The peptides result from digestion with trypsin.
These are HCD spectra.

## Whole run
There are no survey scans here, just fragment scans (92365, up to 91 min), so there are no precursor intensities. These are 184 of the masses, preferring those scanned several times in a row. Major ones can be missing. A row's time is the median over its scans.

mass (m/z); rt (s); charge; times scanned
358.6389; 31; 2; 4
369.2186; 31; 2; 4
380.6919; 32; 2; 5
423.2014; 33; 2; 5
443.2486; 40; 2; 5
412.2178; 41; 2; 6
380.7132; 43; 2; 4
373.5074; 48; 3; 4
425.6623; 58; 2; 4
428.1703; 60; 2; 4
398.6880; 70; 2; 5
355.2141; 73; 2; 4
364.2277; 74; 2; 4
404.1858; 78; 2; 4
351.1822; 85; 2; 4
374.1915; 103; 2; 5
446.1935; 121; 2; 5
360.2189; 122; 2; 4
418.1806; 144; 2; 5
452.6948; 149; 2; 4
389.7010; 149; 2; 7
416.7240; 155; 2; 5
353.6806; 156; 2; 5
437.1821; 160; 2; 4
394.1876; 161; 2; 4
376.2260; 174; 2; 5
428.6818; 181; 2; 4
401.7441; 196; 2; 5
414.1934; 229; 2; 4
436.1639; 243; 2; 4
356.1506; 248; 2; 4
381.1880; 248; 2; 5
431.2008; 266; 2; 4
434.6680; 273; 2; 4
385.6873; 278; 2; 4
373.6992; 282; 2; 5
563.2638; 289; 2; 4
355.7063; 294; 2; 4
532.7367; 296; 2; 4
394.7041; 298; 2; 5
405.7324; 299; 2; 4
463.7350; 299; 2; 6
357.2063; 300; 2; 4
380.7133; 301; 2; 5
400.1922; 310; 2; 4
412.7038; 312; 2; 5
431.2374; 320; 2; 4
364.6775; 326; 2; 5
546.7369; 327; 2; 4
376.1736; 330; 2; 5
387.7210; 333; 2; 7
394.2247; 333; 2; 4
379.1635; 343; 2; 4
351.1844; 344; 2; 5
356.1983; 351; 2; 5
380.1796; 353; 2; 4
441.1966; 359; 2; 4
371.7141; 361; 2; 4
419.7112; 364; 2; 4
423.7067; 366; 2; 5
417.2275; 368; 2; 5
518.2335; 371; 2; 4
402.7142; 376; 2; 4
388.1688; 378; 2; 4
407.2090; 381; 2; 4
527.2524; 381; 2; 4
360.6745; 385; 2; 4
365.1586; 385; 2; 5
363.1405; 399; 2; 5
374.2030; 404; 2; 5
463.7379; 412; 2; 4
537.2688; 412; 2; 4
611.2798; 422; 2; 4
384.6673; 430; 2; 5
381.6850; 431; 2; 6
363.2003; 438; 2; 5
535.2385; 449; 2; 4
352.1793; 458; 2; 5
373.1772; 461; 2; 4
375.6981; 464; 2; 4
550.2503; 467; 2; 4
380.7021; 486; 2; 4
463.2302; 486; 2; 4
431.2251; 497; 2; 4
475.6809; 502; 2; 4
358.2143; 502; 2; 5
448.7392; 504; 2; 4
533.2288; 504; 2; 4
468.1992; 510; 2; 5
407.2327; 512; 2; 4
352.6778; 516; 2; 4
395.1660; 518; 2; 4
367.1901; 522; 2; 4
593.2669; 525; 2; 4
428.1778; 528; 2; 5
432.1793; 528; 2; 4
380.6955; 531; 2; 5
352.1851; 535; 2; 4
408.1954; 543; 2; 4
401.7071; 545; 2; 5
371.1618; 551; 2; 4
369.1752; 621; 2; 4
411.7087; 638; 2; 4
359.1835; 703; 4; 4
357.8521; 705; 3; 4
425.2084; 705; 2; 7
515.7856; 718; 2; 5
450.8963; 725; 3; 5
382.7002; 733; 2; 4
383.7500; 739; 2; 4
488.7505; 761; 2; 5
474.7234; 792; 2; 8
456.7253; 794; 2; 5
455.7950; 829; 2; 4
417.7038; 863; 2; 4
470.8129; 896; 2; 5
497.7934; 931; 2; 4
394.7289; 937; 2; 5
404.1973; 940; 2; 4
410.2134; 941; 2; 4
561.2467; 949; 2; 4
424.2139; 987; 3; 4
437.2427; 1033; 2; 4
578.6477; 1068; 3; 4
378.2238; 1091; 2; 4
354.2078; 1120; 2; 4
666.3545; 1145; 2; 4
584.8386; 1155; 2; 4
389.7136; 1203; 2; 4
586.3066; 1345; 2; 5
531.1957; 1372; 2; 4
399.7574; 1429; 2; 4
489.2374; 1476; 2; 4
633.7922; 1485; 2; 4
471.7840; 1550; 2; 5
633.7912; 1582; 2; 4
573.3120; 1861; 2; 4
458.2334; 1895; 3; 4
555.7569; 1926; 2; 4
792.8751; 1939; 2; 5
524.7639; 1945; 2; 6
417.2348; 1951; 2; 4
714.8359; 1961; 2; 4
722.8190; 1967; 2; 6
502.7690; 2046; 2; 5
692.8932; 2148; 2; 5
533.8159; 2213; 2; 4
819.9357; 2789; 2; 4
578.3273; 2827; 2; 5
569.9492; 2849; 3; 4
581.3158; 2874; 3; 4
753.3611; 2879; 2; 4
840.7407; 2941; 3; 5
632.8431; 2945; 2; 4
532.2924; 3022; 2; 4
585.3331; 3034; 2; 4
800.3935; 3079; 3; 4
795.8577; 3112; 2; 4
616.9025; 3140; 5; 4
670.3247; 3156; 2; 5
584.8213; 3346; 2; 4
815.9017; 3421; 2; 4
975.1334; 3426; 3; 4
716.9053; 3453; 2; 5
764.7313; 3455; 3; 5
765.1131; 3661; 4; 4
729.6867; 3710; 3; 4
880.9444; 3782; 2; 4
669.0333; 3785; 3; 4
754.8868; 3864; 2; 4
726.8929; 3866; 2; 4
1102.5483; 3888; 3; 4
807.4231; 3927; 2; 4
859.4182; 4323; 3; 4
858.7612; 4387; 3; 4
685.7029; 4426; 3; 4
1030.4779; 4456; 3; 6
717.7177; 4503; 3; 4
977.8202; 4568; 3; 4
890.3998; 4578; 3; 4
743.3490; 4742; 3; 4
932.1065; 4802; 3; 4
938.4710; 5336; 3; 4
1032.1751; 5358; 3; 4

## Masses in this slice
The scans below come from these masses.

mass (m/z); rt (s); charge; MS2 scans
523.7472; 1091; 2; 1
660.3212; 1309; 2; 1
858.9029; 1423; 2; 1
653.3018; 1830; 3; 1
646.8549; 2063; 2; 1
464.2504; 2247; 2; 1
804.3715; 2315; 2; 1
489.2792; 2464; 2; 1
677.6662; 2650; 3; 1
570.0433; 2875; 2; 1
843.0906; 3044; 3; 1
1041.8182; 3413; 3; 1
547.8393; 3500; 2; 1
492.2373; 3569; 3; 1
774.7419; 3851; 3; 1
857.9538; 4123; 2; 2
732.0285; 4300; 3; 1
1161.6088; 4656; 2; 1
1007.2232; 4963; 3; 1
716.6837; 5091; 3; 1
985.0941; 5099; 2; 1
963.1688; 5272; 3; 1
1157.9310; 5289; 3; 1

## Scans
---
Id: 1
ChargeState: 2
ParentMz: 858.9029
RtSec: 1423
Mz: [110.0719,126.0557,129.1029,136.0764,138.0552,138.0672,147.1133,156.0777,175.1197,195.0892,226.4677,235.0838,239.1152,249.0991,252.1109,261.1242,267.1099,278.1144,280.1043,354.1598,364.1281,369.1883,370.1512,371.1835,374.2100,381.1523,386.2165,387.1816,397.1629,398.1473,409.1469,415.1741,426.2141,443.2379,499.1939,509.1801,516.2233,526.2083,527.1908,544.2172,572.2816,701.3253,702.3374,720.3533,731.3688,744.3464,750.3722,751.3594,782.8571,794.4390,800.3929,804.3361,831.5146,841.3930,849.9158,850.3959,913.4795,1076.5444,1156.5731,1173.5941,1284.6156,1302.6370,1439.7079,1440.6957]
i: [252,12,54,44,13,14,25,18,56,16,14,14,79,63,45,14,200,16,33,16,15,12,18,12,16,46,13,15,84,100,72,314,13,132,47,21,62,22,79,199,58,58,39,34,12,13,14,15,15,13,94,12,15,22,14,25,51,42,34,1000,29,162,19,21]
Fragment assignments: y1 +R = 175.12 | y3 +PN = 386.22 | y4 +G = 443.24 | y5 +E = 572.28 | y6 +E = 701.33 | y7 +V = 800.39 | y8 +I = 913.48 | y9 +Y = 1076.54 | y10 +P = 1173.59 | y11 +E = 1302.64 | y12 +H = 1439.71 | y12 2+ = 720.35 | b2 +YN = 278.11 | b3 +H = 415.17 | b4 +E = 544.22 | b6 +PY = 804.34 | y3-NH3 = 369.19 | y4-NH3 = 426.21 | y10-NH3 = 1156.57 | b3-H2O = 397.16 | b3-NH3 = 398.15 | b4-H2O = 526.21 | b4-NH3 = 527.19 | a3 = 387.18 | a4 = 516.22 | prec-NH3 2+ = 850.40 | internal HE-CO = 239.12 | internal HE-H2O = 249.10 | internal NH = 252.11 | internal PY = 261.12 | internal HE = 267.11 | internal PYI = 374.21 | internal NHE = 381.15 | internal PYIVEE = 731.37 | immonium H = 110.07 | immonium Y = 136.08
Putative peptide: YNHEPYIVEEGPNR (0.99)

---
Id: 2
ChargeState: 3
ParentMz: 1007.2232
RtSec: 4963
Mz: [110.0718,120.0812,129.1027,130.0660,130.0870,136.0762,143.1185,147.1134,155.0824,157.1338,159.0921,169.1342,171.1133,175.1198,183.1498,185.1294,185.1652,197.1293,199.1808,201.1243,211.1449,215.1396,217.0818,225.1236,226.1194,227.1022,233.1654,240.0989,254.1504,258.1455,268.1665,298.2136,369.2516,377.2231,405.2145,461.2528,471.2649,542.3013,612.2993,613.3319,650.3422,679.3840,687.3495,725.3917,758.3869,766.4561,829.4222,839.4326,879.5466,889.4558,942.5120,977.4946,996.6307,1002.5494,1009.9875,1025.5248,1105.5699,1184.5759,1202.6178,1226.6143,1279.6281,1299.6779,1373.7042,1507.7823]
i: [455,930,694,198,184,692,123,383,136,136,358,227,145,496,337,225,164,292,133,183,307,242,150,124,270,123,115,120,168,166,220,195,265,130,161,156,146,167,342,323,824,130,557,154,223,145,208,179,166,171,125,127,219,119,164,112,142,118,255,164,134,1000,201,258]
Fragment assignments: y1 +K = 147.11 | y3 +WQ = 461.25 | y5 +PE = 687.35 | y6 +A = 758.39 | y7 +A = 829.42 | y8 +L = 942.51 | y9 +Y = 1105.57 | y10 +P = 1202.62 | y11 +P = 1299.68 | y11 2+ = 650.34 | b2 +LA = 185.13 | b3 +I = 298.21 | b4 +A = 369.25 | y1-H2O = 129.10 | y1-NH3 = 130.09 | y2-NH3 = 258.15 | b9-H2O = 766.46 | a2 = 157.13 | internal PVA = 268.17 | internal LPPY = 471.26 | internal PPYLA = 542.30 | internal PVASEQ = 612.30 | immonium Y = 136.08 | immonium W = 159.09
Putative peptide: LAIALGGSTIVPVASEQLPPYLAAPEWQK (0.90)

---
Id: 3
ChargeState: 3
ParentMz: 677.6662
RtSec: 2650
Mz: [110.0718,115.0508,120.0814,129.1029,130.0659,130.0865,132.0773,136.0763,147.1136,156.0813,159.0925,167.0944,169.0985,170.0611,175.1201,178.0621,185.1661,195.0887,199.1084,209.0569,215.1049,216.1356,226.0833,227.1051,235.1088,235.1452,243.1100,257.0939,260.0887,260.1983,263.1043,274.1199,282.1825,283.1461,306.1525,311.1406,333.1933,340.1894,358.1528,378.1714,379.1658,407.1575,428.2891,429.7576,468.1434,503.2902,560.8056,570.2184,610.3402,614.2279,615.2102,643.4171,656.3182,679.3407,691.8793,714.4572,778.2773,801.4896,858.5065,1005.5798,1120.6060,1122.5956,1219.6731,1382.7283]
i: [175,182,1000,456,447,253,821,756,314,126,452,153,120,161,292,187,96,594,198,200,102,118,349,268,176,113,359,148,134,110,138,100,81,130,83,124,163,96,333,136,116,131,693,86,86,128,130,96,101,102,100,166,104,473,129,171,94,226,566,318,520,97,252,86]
Fragment assignments: y1 +K = 147.11 | y2 +L = 260.20 | y4 +PA = 428.29 | y6 +SK = 643.42 | y7 +A = 714.46 | y8 +S = 801.49 | y9 +G = 858.51 | y9 2+ = 429.76 | y10 +F = 1005.58 | y10 2+ = 503.29 | y11 +D = 1120.61 | y11 2+ = 560.81 | y12 +V = 1219.67 | y12 2+ = 610.34 | y13 +Y = 1382.73 | y13 2+ = 691.88 | b2 +NQ = 243.11 | y1-H2O = 129.10 | y1-NH3 = 130.09 | b2-NH3 = 226.08 | internal PA = 169.10 | internal VD = 215.10 | internal SK = 216.14 | internal DF-CO = 235.11 | internal GSD = 260.09 | internal DF = 263.10 | internal PAL = 282.18 | internal FY-CO = 283.15 | internal FY = 311.14 | internal GSDF = 407.16 | immonium F = 120.08 | immonium Y = 136.08
Putative peptide: NQGSDFYVDFGSASKPALK (0.99)

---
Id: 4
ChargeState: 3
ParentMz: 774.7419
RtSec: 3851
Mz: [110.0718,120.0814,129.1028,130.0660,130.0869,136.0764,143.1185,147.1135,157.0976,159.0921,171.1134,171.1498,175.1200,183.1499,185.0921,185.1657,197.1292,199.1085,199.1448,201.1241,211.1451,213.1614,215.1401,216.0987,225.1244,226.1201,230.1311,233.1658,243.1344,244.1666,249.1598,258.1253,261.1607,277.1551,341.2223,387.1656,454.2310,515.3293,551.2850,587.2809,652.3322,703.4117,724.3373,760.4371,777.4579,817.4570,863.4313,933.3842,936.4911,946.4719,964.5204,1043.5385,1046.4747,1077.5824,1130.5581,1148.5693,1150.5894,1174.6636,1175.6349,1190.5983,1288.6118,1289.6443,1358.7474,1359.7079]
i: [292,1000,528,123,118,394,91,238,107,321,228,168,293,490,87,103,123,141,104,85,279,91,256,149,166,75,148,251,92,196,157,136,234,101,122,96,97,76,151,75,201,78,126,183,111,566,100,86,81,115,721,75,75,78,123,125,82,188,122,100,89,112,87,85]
Fragment assignments: y1 +R = 175.12 | y5 = 515.33 | y7 +ST = 703.41 | y8 +G = 760.44 | y9 +G = 817.46 | y10 +F = 964.52 | y12 +PI = 1174.66 | y14 +PS = 1358.75 | b2 +TP = 199.11 | b6 = 652.33 | b8 +PN = 863.43 | b11 +TPS = 1148.57 | b9-H2O = 946.47 | b11-H2O = 1130.56 | a2 = 171.11 | internal TGG = 216.10 | internal GGLL = 341.22 | internal PQLD = 454.23 | internal PPQLD = 551.29 | immonium F = 120.08
Putative peptide: TPPQLDPNTPSPIFGGSTGGLLR (0.99)

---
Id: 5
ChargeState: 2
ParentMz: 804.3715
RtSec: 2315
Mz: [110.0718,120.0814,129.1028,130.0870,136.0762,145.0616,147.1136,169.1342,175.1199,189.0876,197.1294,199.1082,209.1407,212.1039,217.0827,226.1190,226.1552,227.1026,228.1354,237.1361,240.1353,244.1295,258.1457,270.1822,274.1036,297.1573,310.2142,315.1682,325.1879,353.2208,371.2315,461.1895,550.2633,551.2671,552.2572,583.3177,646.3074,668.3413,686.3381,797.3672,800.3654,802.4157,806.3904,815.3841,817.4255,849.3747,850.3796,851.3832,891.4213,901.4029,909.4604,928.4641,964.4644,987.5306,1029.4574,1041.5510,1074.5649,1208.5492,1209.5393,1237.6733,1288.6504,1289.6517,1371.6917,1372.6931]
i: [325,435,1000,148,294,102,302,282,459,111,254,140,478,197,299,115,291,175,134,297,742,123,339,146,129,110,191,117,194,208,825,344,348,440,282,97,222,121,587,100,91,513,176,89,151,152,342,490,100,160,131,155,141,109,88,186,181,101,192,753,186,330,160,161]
Fragment assignments: y1 +K = 147.11 | y5 = 583.32 | y7 +SF = 817.43 | y9 +GI = 987.53 | y10 +S = 1074.56 | b2 +SG = 145.06 | b3 +E = 274.10 | y1-H2O = 129.10 | y1-NH3 = 130.09 | y2-H2O = 258.15 | y3-H2O = 315.17 | immonium H = 110.07 | immonium F = 120.08
Putative peptide: SGEEMSGISFHLGEK (0.90)
Probable second peptide in the scan: EKIPVLLEPKPEES [z=2] - b3 = 371.23 | y4 = 461.19 | y6 = 686.34 | y7 = 815.38 | y8 = 928.46 | y9 = 1041.55 | y11 = 1237.67

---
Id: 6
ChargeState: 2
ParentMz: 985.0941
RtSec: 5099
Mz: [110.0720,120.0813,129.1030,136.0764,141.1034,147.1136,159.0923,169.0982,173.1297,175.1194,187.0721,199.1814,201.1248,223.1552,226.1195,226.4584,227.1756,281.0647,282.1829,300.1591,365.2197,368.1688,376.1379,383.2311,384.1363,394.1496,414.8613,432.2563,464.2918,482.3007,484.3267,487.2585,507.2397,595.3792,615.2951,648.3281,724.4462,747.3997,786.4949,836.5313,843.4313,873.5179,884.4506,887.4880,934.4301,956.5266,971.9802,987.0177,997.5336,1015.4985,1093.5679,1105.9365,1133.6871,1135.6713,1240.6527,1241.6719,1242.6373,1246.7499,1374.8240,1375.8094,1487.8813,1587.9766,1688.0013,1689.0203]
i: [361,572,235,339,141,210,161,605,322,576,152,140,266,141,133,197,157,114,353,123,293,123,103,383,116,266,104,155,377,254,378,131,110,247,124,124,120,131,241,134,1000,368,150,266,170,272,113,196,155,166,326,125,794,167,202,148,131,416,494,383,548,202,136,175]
Fragment assignments: y1 +R = 175.12 | y4 +PVL = 484.33 | y7 +SSK = 786.49 | y8 +S = 873.52 | y10 +FL = 1133.69 | y11 +L = 1246.75 | y12 +Q = 1374.82 | y13 +L = 1487.88 | y15 +TV = 1688.00 | b2 +PA = 169.10 | b3 +I = 282.18 | b4 +T = 383.23 | b5 +V = 482.30 | b6 +L = 595.38 | b8 +QL = 836.53 | b4-H2O = 365.22 | b5-H2O = 464.29 | a2 = 141.10 | internal TV-CO = 173.13 | internal TV = 201.12 | immonium F = 120.08
Putative peptide: PAITVLQLFLSSSKPVLR (0.99)

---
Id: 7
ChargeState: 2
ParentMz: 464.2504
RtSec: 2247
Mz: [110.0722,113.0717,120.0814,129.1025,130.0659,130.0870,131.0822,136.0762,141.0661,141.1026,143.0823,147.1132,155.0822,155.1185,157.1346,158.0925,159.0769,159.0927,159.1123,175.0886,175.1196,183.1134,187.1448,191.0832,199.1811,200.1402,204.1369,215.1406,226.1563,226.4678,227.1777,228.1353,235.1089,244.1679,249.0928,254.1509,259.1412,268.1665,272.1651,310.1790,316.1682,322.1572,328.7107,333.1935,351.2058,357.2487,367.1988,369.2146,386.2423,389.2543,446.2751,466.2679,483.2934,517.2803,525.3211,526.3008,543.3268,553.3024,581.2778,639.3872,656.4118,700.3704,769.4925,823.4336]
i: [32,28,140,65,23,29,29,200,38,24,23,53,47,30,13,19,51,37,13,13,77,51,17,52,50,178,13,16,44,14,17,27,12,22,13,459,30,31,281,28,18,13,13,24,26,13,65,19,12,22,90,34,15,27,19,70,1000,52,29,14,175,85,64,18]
Fragment assignments: y1 +K = 147.11 | y2 +Y = 310.18 | y3 +G = 367.20 | y4 +V = 466.27 | y5 +S = 553.30 | y6 +F = 700.37 | b2 +NL = 228.14 | y1-H2O = 129.10 | y1-NH3 = 130.09 | a2 = 200.14 | immonium F = 120.08 | immonium Y = 136.08
Putative peptide: NLFSVGYK (0.99)

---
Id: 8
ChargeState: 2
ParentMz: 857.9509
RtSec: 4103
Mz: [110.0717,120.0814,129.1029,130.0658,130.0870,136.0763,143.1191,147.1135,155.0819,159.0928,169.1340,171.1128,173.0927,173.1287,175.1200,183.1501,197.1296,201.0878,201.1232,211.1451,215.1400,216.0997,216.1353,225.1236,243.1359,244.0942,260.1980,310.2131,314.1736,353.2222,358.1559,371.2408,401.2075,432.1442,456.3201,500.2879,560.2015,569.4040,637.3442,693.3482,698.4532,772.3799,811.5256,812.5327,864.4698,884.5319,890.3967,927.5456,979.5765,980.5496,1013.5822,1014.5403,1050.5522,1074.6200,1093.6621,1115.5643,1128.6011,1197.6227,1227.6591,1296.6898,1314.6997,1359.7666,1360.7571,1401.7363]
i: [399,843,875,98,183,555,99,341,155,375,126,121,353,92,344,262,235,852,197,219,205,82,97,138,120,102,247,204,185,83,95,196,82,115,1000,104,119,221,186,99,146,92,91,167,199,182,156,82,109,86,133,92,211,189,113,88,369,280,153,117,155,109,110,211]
Fragment assignments: y1 +K = 147.11 | y2 +L = 260.20 | y4 +PV = 456.32 | y5 +L = 569.40 | y6 +E = 698.45 | y7 +W = 884.53 | y8 +E = 1013.58 | y9 +D = 1128.60 | y10 +V = 1227.66 | y11 +S = 1314.70 | y12 +S = 1401.74 | b2 +AE = 201.09 | b3 +L = 314.17 | b4 +S = 401.21 | y1-H2O = 129.10 | y1-NH3 = 130.09 | y11-H2O = 1296.69 | a2 = 173.09 | internal LPV = 310.21 | internal DEWE = 560.20 | immonium W = 159.09
Putative peptide: AELSSVDEWELPVLK (0.70); alternatively AEISSVDEWELPVLK (0.30)
The sequence fits with Ile and with Leu.
Probable second peptide in the scan: SKDGGLDVIETYVFWNIHEPVR [z=3] - y1 = 175.12 | b2 = 216.14 | y3 = 371.24 | y4 = 500.29 | y5 = 637.34 | y7 = 864.47 | y8 = 1050.55 | b11 = 1115.56 | y9 = 1197.62

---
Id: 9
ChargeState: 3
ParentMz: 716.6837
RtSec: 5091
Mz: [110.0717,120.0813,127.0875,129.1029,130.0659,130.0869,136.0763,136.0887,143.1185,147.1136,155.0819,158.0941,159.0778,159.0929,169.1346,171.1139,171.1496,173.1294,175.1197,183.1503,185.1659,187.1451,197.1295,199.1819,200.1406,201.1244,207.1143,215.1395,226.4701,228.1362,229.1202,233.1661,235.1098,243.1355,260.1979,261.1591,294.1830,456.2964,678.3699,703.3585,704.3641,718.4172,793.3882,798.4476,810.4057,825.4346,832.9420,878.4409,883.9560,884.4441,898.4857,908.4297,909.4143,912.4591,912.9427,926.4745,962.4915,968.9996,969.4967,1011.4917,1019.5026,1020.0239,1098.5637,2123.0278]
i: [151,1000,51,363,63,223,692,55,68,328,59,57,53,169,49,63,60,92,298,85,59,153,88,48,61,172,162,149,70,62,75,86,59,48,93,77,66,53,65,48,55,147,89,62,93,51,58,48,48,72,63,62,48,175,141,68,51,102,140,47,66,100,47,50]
Fragment assignments: -
Putative peptide: unassigned

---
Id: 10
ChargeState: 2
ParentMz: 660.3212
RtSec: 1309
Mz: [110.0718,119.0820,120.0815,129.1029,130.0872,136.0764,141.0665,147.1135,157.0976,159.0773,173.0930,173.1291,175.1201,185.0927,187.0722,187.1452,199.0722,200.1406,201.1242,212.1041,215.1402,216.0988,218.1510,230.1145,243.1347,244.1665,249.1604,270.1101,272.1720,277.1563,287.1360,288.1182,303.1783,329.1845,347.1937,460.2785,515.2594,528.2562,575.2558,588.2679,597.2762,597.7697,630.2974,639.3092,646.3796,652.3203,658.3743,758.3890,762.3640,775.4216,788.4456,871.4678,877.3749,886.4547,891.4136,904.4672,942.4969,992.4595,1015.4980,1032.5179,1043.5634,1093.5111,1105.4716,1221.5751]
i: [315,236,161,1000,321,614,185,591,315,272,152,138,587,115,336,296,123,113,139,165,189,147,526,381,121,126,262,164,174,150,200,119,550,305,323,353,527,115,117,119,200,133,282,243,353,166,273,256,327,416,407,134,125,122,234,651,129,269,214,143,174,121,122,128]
Fragment assignments: y1 +K = 147.11 | y2 +A = 218.15 | y3 +E = 347.19 | y4 +L = 460.28 | y6 +SV = 646.38 | y7 +E = 775.42 | y8 +E = 904.47 | y9 +Q = 1032.52 | b2 +AD = 187.07 | b3 +T = 288.12 | y1-H2O = 129.10 | y1-NH3 = 130.09 | y2-H2O = 200.14 | y2-NH3 = 201.12 | y3-H2O = 329.18 | y7-NH3 = 758.39 | y8-H2O = 886.45 | y9-NH3 = 1015.50 | b3-H2O = 270.11 | a2 = 159.08
Putative peptide: ADTQEESVLEAK (0.99)
Probable second peptide in the scan: VGATTETELEDR [z=2] - b2 = 157.10 | y1 = 175.12 | y6 = 762.36 | y7 = 891.41 | y8 = 992.46 | y9 = 1093.51

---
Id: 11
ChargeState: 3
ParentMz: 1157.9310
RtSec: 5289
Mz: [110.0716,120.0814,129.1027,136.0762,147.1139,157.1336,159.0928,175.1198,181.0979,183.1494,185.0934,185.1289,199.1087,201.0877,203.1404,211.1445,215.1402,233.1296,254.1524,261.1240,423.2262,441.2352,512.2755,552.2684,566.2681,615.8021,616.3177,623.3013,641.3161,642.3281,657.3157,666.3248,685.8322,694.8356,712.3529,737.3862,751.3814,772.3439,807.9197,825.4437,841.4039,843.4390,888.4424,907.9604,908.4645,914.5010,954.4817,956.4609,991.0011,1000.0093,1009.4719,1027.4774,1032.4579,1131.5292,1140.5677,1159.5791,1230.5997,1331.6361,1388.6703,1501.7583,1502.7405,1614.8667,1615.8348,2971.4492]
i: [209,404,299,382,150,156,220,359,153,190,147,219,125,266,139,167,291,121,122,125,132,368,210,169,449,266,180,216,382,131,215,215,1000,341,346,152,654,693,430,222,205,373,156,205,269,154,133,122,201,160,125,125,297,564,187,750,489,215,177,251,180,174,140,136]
Fragment assignments: y2 +LA = 203.14 | b6 = 657.32 | b7 +D = 772.34 | b9 +PY = 1032.46 | b10 +V = 1131.53 | b10 2+ = 566.27 | b11 +V = 1230.60 | b11 2+ = 615.80 | b12 +T = 1331.64 | b12 2+ = 666.32 | b13 +G = 1388.67 | b13 2+ = 694.84 | b14 +L = 1501.76 | b14 2+ = 751.38 | b15 2+ +L = 807.92 | b16 2+ +A = 843.44 | b17 2+ +E = 907.96 | y2-H2O = 185.13 | b13-H2O 2+ = 685.83 | b19-H2O 2+ = 1000.01 | internal PT-H2O = 181.10 | internal PT = 199.11 | internal AE = 201.09 | internal TI = 215.14 | internal PY-CO = 233.13 | internal PY = 261.12 | internal EPTL = 441.24 | internal PTLEA = 512.28 | internal PTLEAE = 641.32 | immonium Y = 136.08 | immonium W = 159.09 | b17 2+ iso1 = 908.46
Putative peptide: RPASNMDPYVVTGLLAETTILWEPTLEAEALA (0.90)

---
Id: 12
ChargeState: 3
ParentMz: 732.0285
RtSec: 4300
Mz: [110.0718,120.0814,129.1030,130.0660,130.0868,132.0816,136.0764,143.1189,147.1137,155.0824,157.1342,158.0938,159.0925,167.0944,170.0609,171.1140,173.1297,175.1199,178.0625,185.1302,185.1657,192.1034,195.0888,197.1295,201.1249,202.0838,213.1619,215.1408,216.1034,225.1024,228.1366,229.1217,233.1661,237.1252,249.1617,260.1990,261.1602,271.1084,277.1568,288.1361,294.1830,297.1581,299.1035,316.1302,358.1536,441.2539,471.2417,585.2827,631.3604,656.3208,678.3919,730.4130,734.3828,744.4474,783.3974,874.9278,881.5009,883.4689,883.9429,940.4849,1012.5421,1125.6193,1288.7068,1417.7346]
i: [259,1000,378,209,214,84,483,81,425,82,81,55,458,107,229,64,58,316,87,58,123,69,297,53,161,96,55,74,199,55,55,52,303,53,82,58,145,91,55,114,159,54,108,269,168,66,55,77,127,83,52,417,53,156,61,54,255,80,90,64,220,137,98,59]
Fragment assignments: y1 +R = 175.12 | y6 = 631.36 | y7 +L = 744.45 | y8 +H = 881.50 | y8 2+ = 441.25 | y9 +M = 1012.54 | y10 +L = 1125.62 | y11 +Y = 1288.71 | y12 +E = 1417.73 | b2 +WE = 316.13 | y1-NH3 = 158.09 | y15-NH3 2+ = 874.93 | a2 = 288.14 | internal LA-CO = 157.13 | internal IS-CO = 173.13 | internal LA = 185.13 | internal TL-H2O = 197.13 | internal IS = 201.12 | internal SN = 202.08 | internal TL = 215.14 | internal LN = 228.14 | internal YL-CO = 249.16 | internal YL = 277.16 | immonium H = 110.07 | immonium F = 120.08 | immonium Y = 136.08 | immonium W = 159.09
Putative peptide: WEISNFEYLMHLNTLAGR (0.99)

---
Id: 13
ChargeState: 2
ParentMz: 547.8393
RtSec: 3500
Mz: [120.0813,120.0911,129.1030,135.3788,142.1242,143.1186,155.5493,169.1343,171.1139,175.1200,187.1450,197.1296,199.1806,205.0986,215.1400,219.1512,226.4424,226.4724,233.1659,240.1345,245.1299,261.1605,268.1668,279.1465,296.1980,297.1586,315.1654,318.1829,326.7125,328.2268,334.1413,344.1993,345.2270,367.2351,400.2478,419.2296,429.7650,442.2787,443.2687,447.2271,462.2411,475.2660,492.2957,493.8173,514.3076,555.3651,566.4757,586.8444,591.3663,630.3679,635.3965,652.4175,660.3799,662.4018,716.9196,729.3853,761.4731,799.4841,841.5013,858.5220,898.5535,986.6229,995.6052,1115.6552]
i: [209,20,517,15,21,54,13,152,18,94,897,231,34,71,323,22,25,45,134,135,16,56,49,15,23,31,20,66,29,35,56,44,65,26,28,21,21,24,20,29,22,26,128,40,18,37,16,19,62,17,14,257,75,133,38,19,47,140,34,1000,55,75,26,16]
Fragment assignments: y1 +R = 175.12 | y4 +GPL = 442.28 | y5 +I = 555.37 | y6 +P = 652.42 | y6 2+ = 326.71 | y7 +F = 799.48 | y7 2+ = 400.25 | y8 +V = 898.55 | y9 +P = 995.61 | b2 +VP = 197.13 | b3 +V = 296.20 | b4 +F = 443.27 | b6-H2O = 635.40 | a2 = 169.13 | internal PIG = 268.17 | internal PVF = 344.20 | immonium F = 120.08
Putative peptide: VPVFPIGPLR (0.99)

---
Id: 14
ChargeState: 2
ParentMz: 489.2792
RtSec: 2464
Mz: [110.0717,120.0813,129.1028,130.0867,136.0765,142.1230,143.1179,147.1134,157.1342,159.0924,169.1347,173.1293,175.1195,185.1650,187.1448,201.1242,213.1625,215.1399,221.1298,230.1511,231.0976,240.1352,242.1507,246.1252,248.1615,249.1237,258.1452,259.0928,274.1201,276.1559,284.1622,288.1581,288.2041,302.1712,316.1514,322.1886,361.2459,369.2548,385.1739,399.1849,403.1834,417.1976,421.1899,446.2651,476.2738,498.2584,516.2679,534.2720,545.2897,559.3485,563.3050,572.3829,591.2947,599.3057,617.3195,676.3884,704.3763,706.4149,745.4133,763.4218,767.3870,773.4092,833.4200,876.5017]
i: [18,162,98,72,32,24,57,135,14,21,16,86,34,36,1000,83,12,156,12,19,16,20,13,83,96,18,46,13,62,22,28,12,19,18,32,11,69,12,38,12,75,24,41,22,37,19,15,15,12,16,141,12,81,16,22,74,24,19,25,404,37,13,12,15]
Fragment assignments: y1 +K = 147.11 | y2 +T = 248.16 | y3 +L = 361.25 | y4 +D = 476.27 | y5 +S = 563.31 | y6 +I = 676.39 | y7 +S = 763.42 | y8 +L = 876.50 | b2 +TL = 215.14 | b3 +S = 302.17 | b6 +ISD = 617.32 | y1-H2O = 129.10 | y1-NH3 = 130.09 | y2-H2O = 230.15 | y5-H2O = 545.29 | y7-H2O = 745.41 | b3-H2O = 284.16 | b6-H2O = 599.31 | a2 = 187.14 | internal LS-CO = 173.13 | internal LS = 201.12 | internal SIS = 288.16 | internal ISD = 316.15 | internal SISD = 403.18 | internal SDLT = 417.20
Putative peptide: TLSISDLTK (0.99)

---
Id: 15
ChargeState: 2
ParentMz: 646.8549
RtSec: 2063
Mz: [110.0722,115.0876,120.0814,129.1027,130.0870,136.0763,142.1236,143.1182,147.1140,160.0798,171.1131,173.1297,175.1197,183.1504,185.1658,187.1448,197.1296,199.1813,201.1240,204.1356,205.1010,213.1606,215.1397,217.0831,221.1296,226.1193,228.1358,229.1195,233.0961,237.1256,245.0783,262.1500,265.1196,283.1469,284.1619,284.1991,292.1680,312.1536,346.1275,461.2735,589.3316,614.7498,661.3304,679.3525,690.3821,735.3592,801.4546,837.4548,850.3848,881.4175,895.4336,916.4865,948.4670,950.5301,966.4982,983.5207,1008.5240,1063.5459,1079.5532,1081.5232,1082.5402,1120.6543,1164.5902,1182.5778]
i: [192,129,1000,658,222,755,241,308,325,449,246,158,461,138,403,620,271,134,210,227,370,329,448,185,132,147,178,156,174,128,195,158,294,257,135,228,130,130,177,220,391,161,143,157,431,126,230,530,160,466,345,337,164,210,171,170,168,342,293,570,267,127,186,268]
Fragment assignments: y1 +R = 175.12 | y6 = 661.33 | y8 +SF = 895.43 | y9 +L = 1008.52 | y10 +A = 1079.55 | b2 +VL = 213.16 | b3 +A = 284.20 | a2 = 185.17 | immonium F = 120.08
Putative peptide: VLALSFADDGKR at M+1 (0.55); alternatively GLLLSFEDRGGK at M+1 (0.15); alternatively something unlisted (0.30)
Different peptides fit this precursor.

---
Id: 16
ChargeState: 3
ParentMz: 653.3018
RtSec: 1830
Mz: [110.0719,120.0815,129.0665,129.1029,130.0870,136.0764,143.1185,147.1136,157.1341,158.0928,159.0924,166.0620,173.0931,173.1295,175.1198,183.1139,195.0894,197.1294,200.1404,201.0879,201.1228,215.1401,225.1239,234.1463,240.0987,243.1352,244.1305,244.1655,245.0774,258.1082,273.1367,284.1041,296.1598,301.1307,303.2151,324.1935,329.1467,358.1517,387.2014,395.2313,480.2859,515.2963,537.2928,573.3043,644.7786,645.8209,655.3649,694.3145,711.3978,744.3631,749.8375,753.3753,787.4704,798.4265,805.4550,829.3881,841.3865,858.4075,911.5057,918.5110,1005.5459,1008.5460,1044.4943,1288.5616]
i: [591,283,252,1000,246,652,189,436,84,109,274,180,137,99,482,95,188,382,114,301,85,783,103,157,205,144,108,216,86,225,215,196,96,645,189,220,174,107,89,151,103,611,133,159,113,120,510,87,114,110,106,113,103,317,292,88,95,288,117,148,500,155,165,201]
Fragment assignments: y1 +K = 147.11 | y2 +R = 303.22 | y4 +PD = 515.30 | y6 +ND = 744.36 | y7 +N = 858.41 | y8 +W = 1044.49 | y10 +DE = 1288.56 | y10 2+ = 644.78 | y11 2+ +V = 694.31 | b2 +EI = 243.14 | y1-H2O = 129.10 | y1-NH3 = 130.09 | y7-NH3 = 841.39 | y12-NH3 2+ = 749.84 | b2-H2O = 225.12 | b3-H2O = 296.16 | a2 = 215.14 | internal AEQ = 329.15 | immonium W = 159.09
Putative peptide: EIAEQVDEWNNDPDRK (0.99)

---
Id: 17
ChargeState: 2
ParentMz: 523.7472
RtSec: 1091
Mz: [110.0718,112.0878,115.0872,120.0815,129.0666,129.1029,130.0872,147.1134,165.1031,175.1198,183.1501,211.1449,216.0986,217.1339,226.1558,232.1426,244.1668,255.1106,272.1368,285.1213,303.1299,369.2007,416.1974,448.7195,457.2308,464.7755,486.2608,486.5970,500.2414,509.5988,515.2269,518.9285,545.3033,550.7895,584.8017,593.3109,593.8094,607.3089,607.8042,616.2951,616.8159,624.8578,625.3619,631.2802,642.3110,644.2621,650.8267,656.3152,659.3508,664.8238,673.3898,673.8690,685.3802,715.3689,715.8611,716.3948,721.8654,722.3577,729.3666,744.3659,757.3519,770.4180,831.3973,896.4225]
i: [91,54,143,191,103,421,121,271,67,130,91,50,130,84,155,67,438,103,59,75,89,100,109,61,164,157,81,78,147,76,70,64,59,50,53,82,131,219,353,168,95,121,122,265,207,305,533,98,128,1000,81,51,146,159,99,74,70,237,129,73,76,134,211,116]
Fragment assignments: y1 +R = 175.12 | y2 +G = 232.14 | y3 +H = 369.20 | y4 +M = 500.24 | y5 +M = 631.28 | y6 +L = 744.37 | y7 +S = 831.40 | y7 2+ = 416.20 | b2 +TN = 216.10 | b3 +S = 303.13 | b3-H2O = 285.12 | immonium H = 110.07 | immonium R-NH3 = 112.09
Putative peptide: TNSLMMHGR (0.99)

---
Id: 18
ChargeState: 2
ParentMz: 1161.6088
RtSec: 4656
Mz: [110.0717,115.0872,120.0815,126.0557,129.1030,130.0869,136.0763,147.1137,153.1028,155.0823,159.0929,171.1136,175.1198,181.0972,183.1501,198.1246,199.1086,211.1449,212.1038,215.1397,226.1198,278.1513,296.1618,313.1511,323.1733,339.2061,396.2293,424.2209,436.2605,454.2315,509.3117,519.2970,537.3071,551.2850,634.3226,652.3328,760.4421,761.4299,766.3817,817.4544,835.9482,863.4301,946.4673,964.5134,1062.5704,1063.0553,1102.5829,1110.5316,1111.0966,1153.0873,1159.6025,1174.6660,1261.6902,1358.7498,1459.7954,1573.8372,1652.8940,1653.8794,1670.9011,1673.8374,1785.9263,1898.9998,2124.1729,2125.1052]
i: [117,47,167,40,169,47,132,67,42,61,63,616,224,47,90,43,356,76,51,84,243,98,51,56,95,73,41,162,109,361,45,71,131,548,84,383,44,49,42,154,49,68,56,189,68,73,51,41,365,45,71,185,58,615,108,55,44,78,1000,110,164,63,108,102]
Same neutral mass as scan 4, at another charge, but 13 min later. Shared peaks include that scan's b6, b8, y1, y8, y9, y10, y12 and y14.
Fragment assignments: y1 +R = 175.12 | y8 = 760.44 | y9 +G = 817.45 | y10 +F = 964.51 | y12 +PI = 1174.67 | y13 +S = 1261.69 | y14 +P = 1358.75 | y15 +T = 1459.80 | y16 +N = 1573.84 | y17 +P = 1670.90 | y17 2+ = 835.95 | y18 +D = 1785.93 | y19 +L = 1899.00 | y21 2+ +PQ = 1062.57 | y22 2+ +P = 1111.10 | b2 +TP = 199.11 | b3 +P = 296.16 | b4 +Q = 424.22 | b5 +L = 537.31 | b6 +D = 652.33 | b8 +PN = 863.43 | y17-H2O = 1652.89 | y17-NH3 = 1653.88 | y22-NH3 2+ = 1102.58 | b2-H2O = 181.10 | b3-H2O = 278.15 | b5-H2O = 519.30 | b6-H2O = 634.32 | b9-H2O = 946.47 | a2 = 171.11 | a5 = 509.31 | prec-NH3 2+ = 1153.09 | internal PI-CO = 183.15 | internal PQ-CO = 198.12 | internal PI = 211.14 | internal PN = 212.10 | internal PQ = 226.12 | internal PNT = 313.15 | internal PPQ = 323.17 | internal PQL = 339.21 | internal PPQL = 436.26 | internal PQLD = 454.23 | internal PPQLD = 551.29 | immonium F = 120.08
Putative peptide: TPPQLDPNTPSPIFGGSTGGLLR (0.99)

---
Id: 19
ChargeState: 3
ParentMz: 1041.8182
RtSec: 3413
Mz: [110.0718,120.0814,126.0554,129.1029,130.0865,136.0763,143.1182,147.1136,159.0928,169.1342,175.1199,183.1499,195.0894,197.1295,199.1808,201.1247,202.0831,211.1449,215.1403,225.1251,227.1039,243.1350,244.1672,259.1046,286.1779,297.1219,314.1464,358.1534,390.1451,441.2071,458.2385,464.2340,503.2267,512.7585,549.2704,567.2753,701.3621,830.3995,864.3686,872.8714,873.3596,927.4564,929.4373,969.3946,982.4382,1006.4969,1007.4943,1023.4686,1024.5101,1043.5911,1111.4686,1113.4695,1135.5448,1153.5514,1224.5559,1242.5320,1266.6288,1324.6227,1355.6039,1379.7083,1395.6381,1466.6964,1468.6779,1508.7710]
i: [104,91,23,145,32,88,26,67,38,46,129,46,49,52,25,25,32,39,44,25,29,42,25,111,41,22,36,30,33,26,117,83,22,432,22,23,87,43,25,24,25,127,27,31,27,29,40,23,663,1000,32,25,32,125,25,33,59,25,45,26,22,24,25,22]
Fragment assignments: y1 +R = 175.12 | y4 +PGE = 458.24 | y7 +GSV = 701.36 | y8 +E = 830.40 | y9 +P = 927.46 | y9 2+ = 464.23 | y10 +P = 1024.51 | y10 2+ = 512.76 | y11 +E = 1153.55 | y12 +L = 1266.63 | y13 +L = 1379.71 | y14 +E = 1508.77 | b2 +SN = 202.08 | b3 +G = 259.10 | b4 +M = 390.15 | b5 +L = 503.23 | b17 2+ = 872.87 | y4-NH3 = 441.21 | y10-H2O = 1006.50 | y10-NH3 = 1007.49 | y11-H2O = 1135.54 | internal VP-CO = 169.13 | internal VP = 197.13 | internal EL-CO = 215.14 | internal EL-H2O = 225.13 | internal EP = 227.10 | internal EL = 243.14 | internal PPEGSV = 567.28 | immonium H = 110.07
Putative peptide: SNGMLMAASDASHENVELLEPPEGSVPGER (0.90)

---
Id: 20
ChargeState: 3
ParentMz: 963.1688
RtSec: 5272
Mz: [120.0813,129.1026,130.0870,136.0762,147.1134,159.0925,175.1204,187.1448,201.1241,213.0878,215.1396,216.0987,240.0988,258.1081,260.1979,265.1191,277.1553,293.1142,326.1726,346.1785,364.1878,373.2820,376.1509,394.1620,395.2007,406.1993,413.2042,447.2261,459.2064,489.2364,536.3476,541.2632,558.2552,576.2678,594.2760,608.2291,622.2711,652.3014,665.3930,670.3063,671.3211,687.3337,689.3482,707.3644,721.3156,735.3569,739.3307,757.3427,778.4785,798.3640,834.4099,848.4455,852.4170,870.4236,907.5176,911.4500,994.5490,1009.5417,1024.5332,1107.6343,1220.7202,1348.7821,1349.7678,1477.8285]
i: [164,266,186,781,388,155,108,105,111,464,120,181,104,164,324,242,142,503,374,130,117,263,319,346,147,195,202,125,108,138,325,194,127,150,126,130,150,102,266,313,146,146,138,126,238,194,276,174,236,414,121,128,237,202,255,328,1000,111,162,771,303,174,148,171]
Fragment assignments: y1 +K = 147.11 | y2 +L = 260.20 | y3 +L = 373.28 | y3 2+ = 187.14 | y4 +Y = 536.35 | y5 +E = 665.39 | y7 +E(me)V = 907.52 | y8 +S = 994.55 | y9 +L = 1107.63 | y10 +L = 1220.72 | y11 +Q = 1348.78 | y12 +E = 1477.83 | y17 2+ = 1009.54 | b2 +YE = 293.11 | b3 +T = 394.16 | b5 +LS = 594.28 | b6 +Y = 757.34 | b7 +L = 870.42 | y1-H2O = 129.10 | y1-NH3 = 130.09 | b3-H2O = 376.15 | b4-H2O = 489.24 | b5-H2O = 576.27 | b6-H2O = 739.33 | b7-H2O = 852.42 | a2 = 265.12 | internal LS = 201.12 | internal PD = 213.09 | internal TL = 215.14 | internal SQ = 216.10 | internal QE-H2O = 240.10 | internal QE = 258.11 | internal YL = 277.16 | internal LPD = 326.17 | internal LSY-H2O = 346.18 | internal LSY = 364.19 | internal EYL = 406.20 | internal PDLS = 413.20 | internal PDLSQ = 541.26 | internal PDLSQE = 670.31 | immonium Y = 136.08
Putative peptide: YETLSYLPDLSQEQLLSE(me)VEYLLK (0.40); alternatively YETLSYLPDLSQEQLLSEVE(me)YLLK (0.30); alternatively something unlisted (0.30)
The fragments leave the site open.

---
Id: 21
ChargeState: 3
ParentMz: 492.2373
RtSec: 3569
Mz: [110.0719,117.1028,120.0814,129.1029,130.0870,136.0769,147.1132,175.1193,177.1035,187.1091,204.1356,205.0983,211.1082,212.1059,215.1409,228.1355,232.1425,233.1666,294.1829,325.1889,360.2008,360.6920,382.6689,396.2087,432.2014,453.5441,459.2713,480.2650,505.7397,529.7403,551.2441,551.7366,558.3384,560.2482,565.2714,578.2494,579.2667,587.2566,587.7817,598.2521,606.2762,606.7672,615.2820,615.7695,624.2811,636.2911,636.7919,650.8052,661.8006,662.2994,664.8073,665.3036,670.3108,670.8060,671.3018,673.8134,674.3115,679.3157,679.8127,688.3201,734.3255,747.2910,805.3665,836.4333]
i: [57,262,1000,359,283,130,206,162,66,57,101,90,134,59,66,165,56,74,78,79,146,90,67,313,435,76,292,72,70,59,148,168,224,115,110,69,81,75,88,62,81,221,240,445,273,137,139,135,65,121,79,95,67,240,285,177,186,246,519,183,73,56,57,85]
Fragment assignments: y1 +K = 147.11 | y2 +G = 204.14 | y11 2+ = 688.32 | b2 +VQ = 228.14 | y1-H2O = 129.10 | y1-NH3 = 130.09 | y2-NH3 = 187.11 | y6-H2O = 747.29 | y10-H2O 2+ = 615.28 | y10-NH3 2+ = 615.77 | y11-H2O 2+ = 679.32 | y11-NH3 2+ = 679.81 | b2-NH3 = 211.11 | immonium F = 120.08
Putative peptide: VQQLLQDFFNGK with a calcium ion in place of two protons (+37.947 Da); the site is not settled (0.40); alternatively something unlisted (0.60)

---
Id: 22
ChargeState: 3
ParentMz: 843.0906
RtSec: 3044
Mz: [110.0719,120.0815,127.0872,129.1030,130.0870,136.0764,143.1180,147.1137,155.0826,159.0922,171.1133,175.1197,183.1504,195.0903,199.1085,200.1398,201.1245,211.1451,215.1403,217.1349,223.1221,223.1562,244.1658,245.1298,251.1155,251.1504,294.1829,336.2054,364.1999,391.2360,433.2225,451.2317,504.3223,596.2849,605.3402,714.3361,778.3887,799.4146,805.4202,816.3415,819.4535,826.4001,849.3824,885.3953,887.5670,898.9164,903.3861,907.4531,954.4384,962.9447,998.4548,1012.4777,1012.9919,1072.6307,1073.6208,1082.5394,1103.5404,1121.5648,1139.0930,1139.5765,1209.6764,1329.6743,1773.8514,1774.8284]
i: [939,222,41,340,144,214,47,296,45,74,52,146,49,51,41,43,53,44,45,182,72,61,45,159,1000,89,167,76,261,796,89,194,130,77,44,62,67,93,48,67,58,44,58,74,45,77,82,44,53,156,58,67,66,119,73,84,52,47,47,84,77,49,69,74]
Fragment assignments: y1 +K = 147.11 | y2 +F = 294.18 | y3 +P = 391.24 | y4 +L = 504.32 | y10 = 1072.63 | y11 +H = 1209.68 | y11 2+ = 605.34 | y20 2+ = 1082.54 | y21 2+ +L = 1139.09 | b2 +(ac)-AH = 251.12 | b3 +L = 364.20 | b4 +S = 451.23 | b8 = 903.39 | b16 2+ = 849.38 | b17 2+ +V = 898.92 | b18 2+ +Q = 962.94 | b19 2+ +V = 1012.48 | y1-H2O = 129.10 | y1-NH3 = 130.09 | b4-H2O = 433.22 | b5-H2O = 596.28 | b9-H2O = 998.45 | b18-NH3 2+ = 954.44 | a2 = 223.12 | a3 = 336.21 | internal LP-CO = 183.15 | internal HG = 195.09 | internal LS = 201.12 | internal LP = 211.15 | internal PF-CO = 217.13 | internal HL-CO = 223.16 | internal PF = 245.13 | internal HL = 251.15 | immonium H = 110.07 | immonium F = 120.08 | immonium Y = 136.08
Putative peptide: (ac)-AHLSYSDSLSSQHGQGVQVLPFK (0.50); alternatively (ac)-AHLSYSDSISSQHGQGVQVLPFK (0.50)
The sequence fits with Ile and with Leu.

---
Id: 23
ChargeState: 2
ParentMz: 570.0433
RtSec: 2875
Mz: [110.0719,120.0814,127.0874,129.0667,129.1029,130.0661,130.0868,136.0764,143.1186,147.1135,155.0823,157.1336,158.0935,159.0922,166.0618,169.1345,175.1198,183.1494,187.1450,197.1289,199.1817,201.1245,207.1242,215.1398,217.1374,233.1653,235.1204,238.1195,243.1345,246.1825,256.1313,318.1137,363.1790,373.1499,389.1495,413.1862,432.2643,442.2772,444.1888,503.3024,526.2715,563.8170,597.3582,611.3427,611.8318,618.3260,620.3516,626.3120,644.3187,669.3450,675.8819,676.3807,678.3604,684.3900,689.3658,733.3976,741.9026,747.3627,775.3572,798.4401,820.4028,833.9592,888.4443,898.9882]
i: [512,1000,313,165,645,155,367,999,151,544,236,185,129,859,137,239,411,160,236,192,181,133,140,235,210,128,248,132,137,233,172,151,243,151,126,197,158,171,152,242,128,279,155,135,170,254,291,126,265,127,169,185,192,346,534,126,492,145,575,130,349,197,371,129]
Fragment assignments: -
Putative peptide: no confident match

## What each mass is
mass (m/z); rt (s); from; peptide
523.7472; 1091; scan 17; TNSLMMHGR
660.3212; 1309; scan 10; ADTQEESVLEAK
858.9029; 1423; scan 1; YNHEPYIVEEGPNR
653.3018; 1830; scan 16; EIAEQVDEWNNDPDRK
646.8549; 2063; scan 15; VLALSFADDGKR at M+1 (uncertain)
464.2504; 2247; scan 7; NLFSVGYK
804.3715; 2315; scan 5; SGEEMSGISFHLGEK
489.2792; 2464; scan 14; TLSISDLTK
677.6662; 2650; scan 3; NQGSDFYVDFGSASKPALK
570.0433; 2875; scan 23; unlabelled
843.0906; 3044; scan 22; (ac)-AHLSYSDSLSSQHGQGVQVLPFK (I or L uncertain)
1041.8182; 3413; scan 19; SNGMLMAASDASHENVELLEPPEGSVPGER
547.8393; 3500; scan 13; VPVFPIGPLR
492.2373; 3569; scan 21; VQQLLQDFFNGK and a calcium ion in place of two protons (+37.947 Da), position not fixed by the fragments (only a guess)
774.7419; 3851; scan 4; TPPQLDPNTPSPIFGGSTGGLLR
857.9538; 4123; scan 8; AELSSVDEWELPVLK (I or L uncertain)
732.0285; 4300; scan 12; WEISNFEYLMHLNTLAGR
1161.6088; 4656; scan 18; TPPQLDPNTPSPIFGGSTGGLLR
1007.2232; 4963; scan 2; LAIALGGSTIVPVASEQLPPYLAAPEWQK
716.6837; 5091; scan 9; unlabelled
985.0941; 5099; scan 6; PAITVLQLFLSSSKPVLR
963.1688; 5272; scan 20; YETLSYLPDLSQEQLLSE(me)VEYLLK (only a guess)
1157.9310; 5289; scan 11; RPASNMDPYVVTGLLAETTILWEPTLEAEALA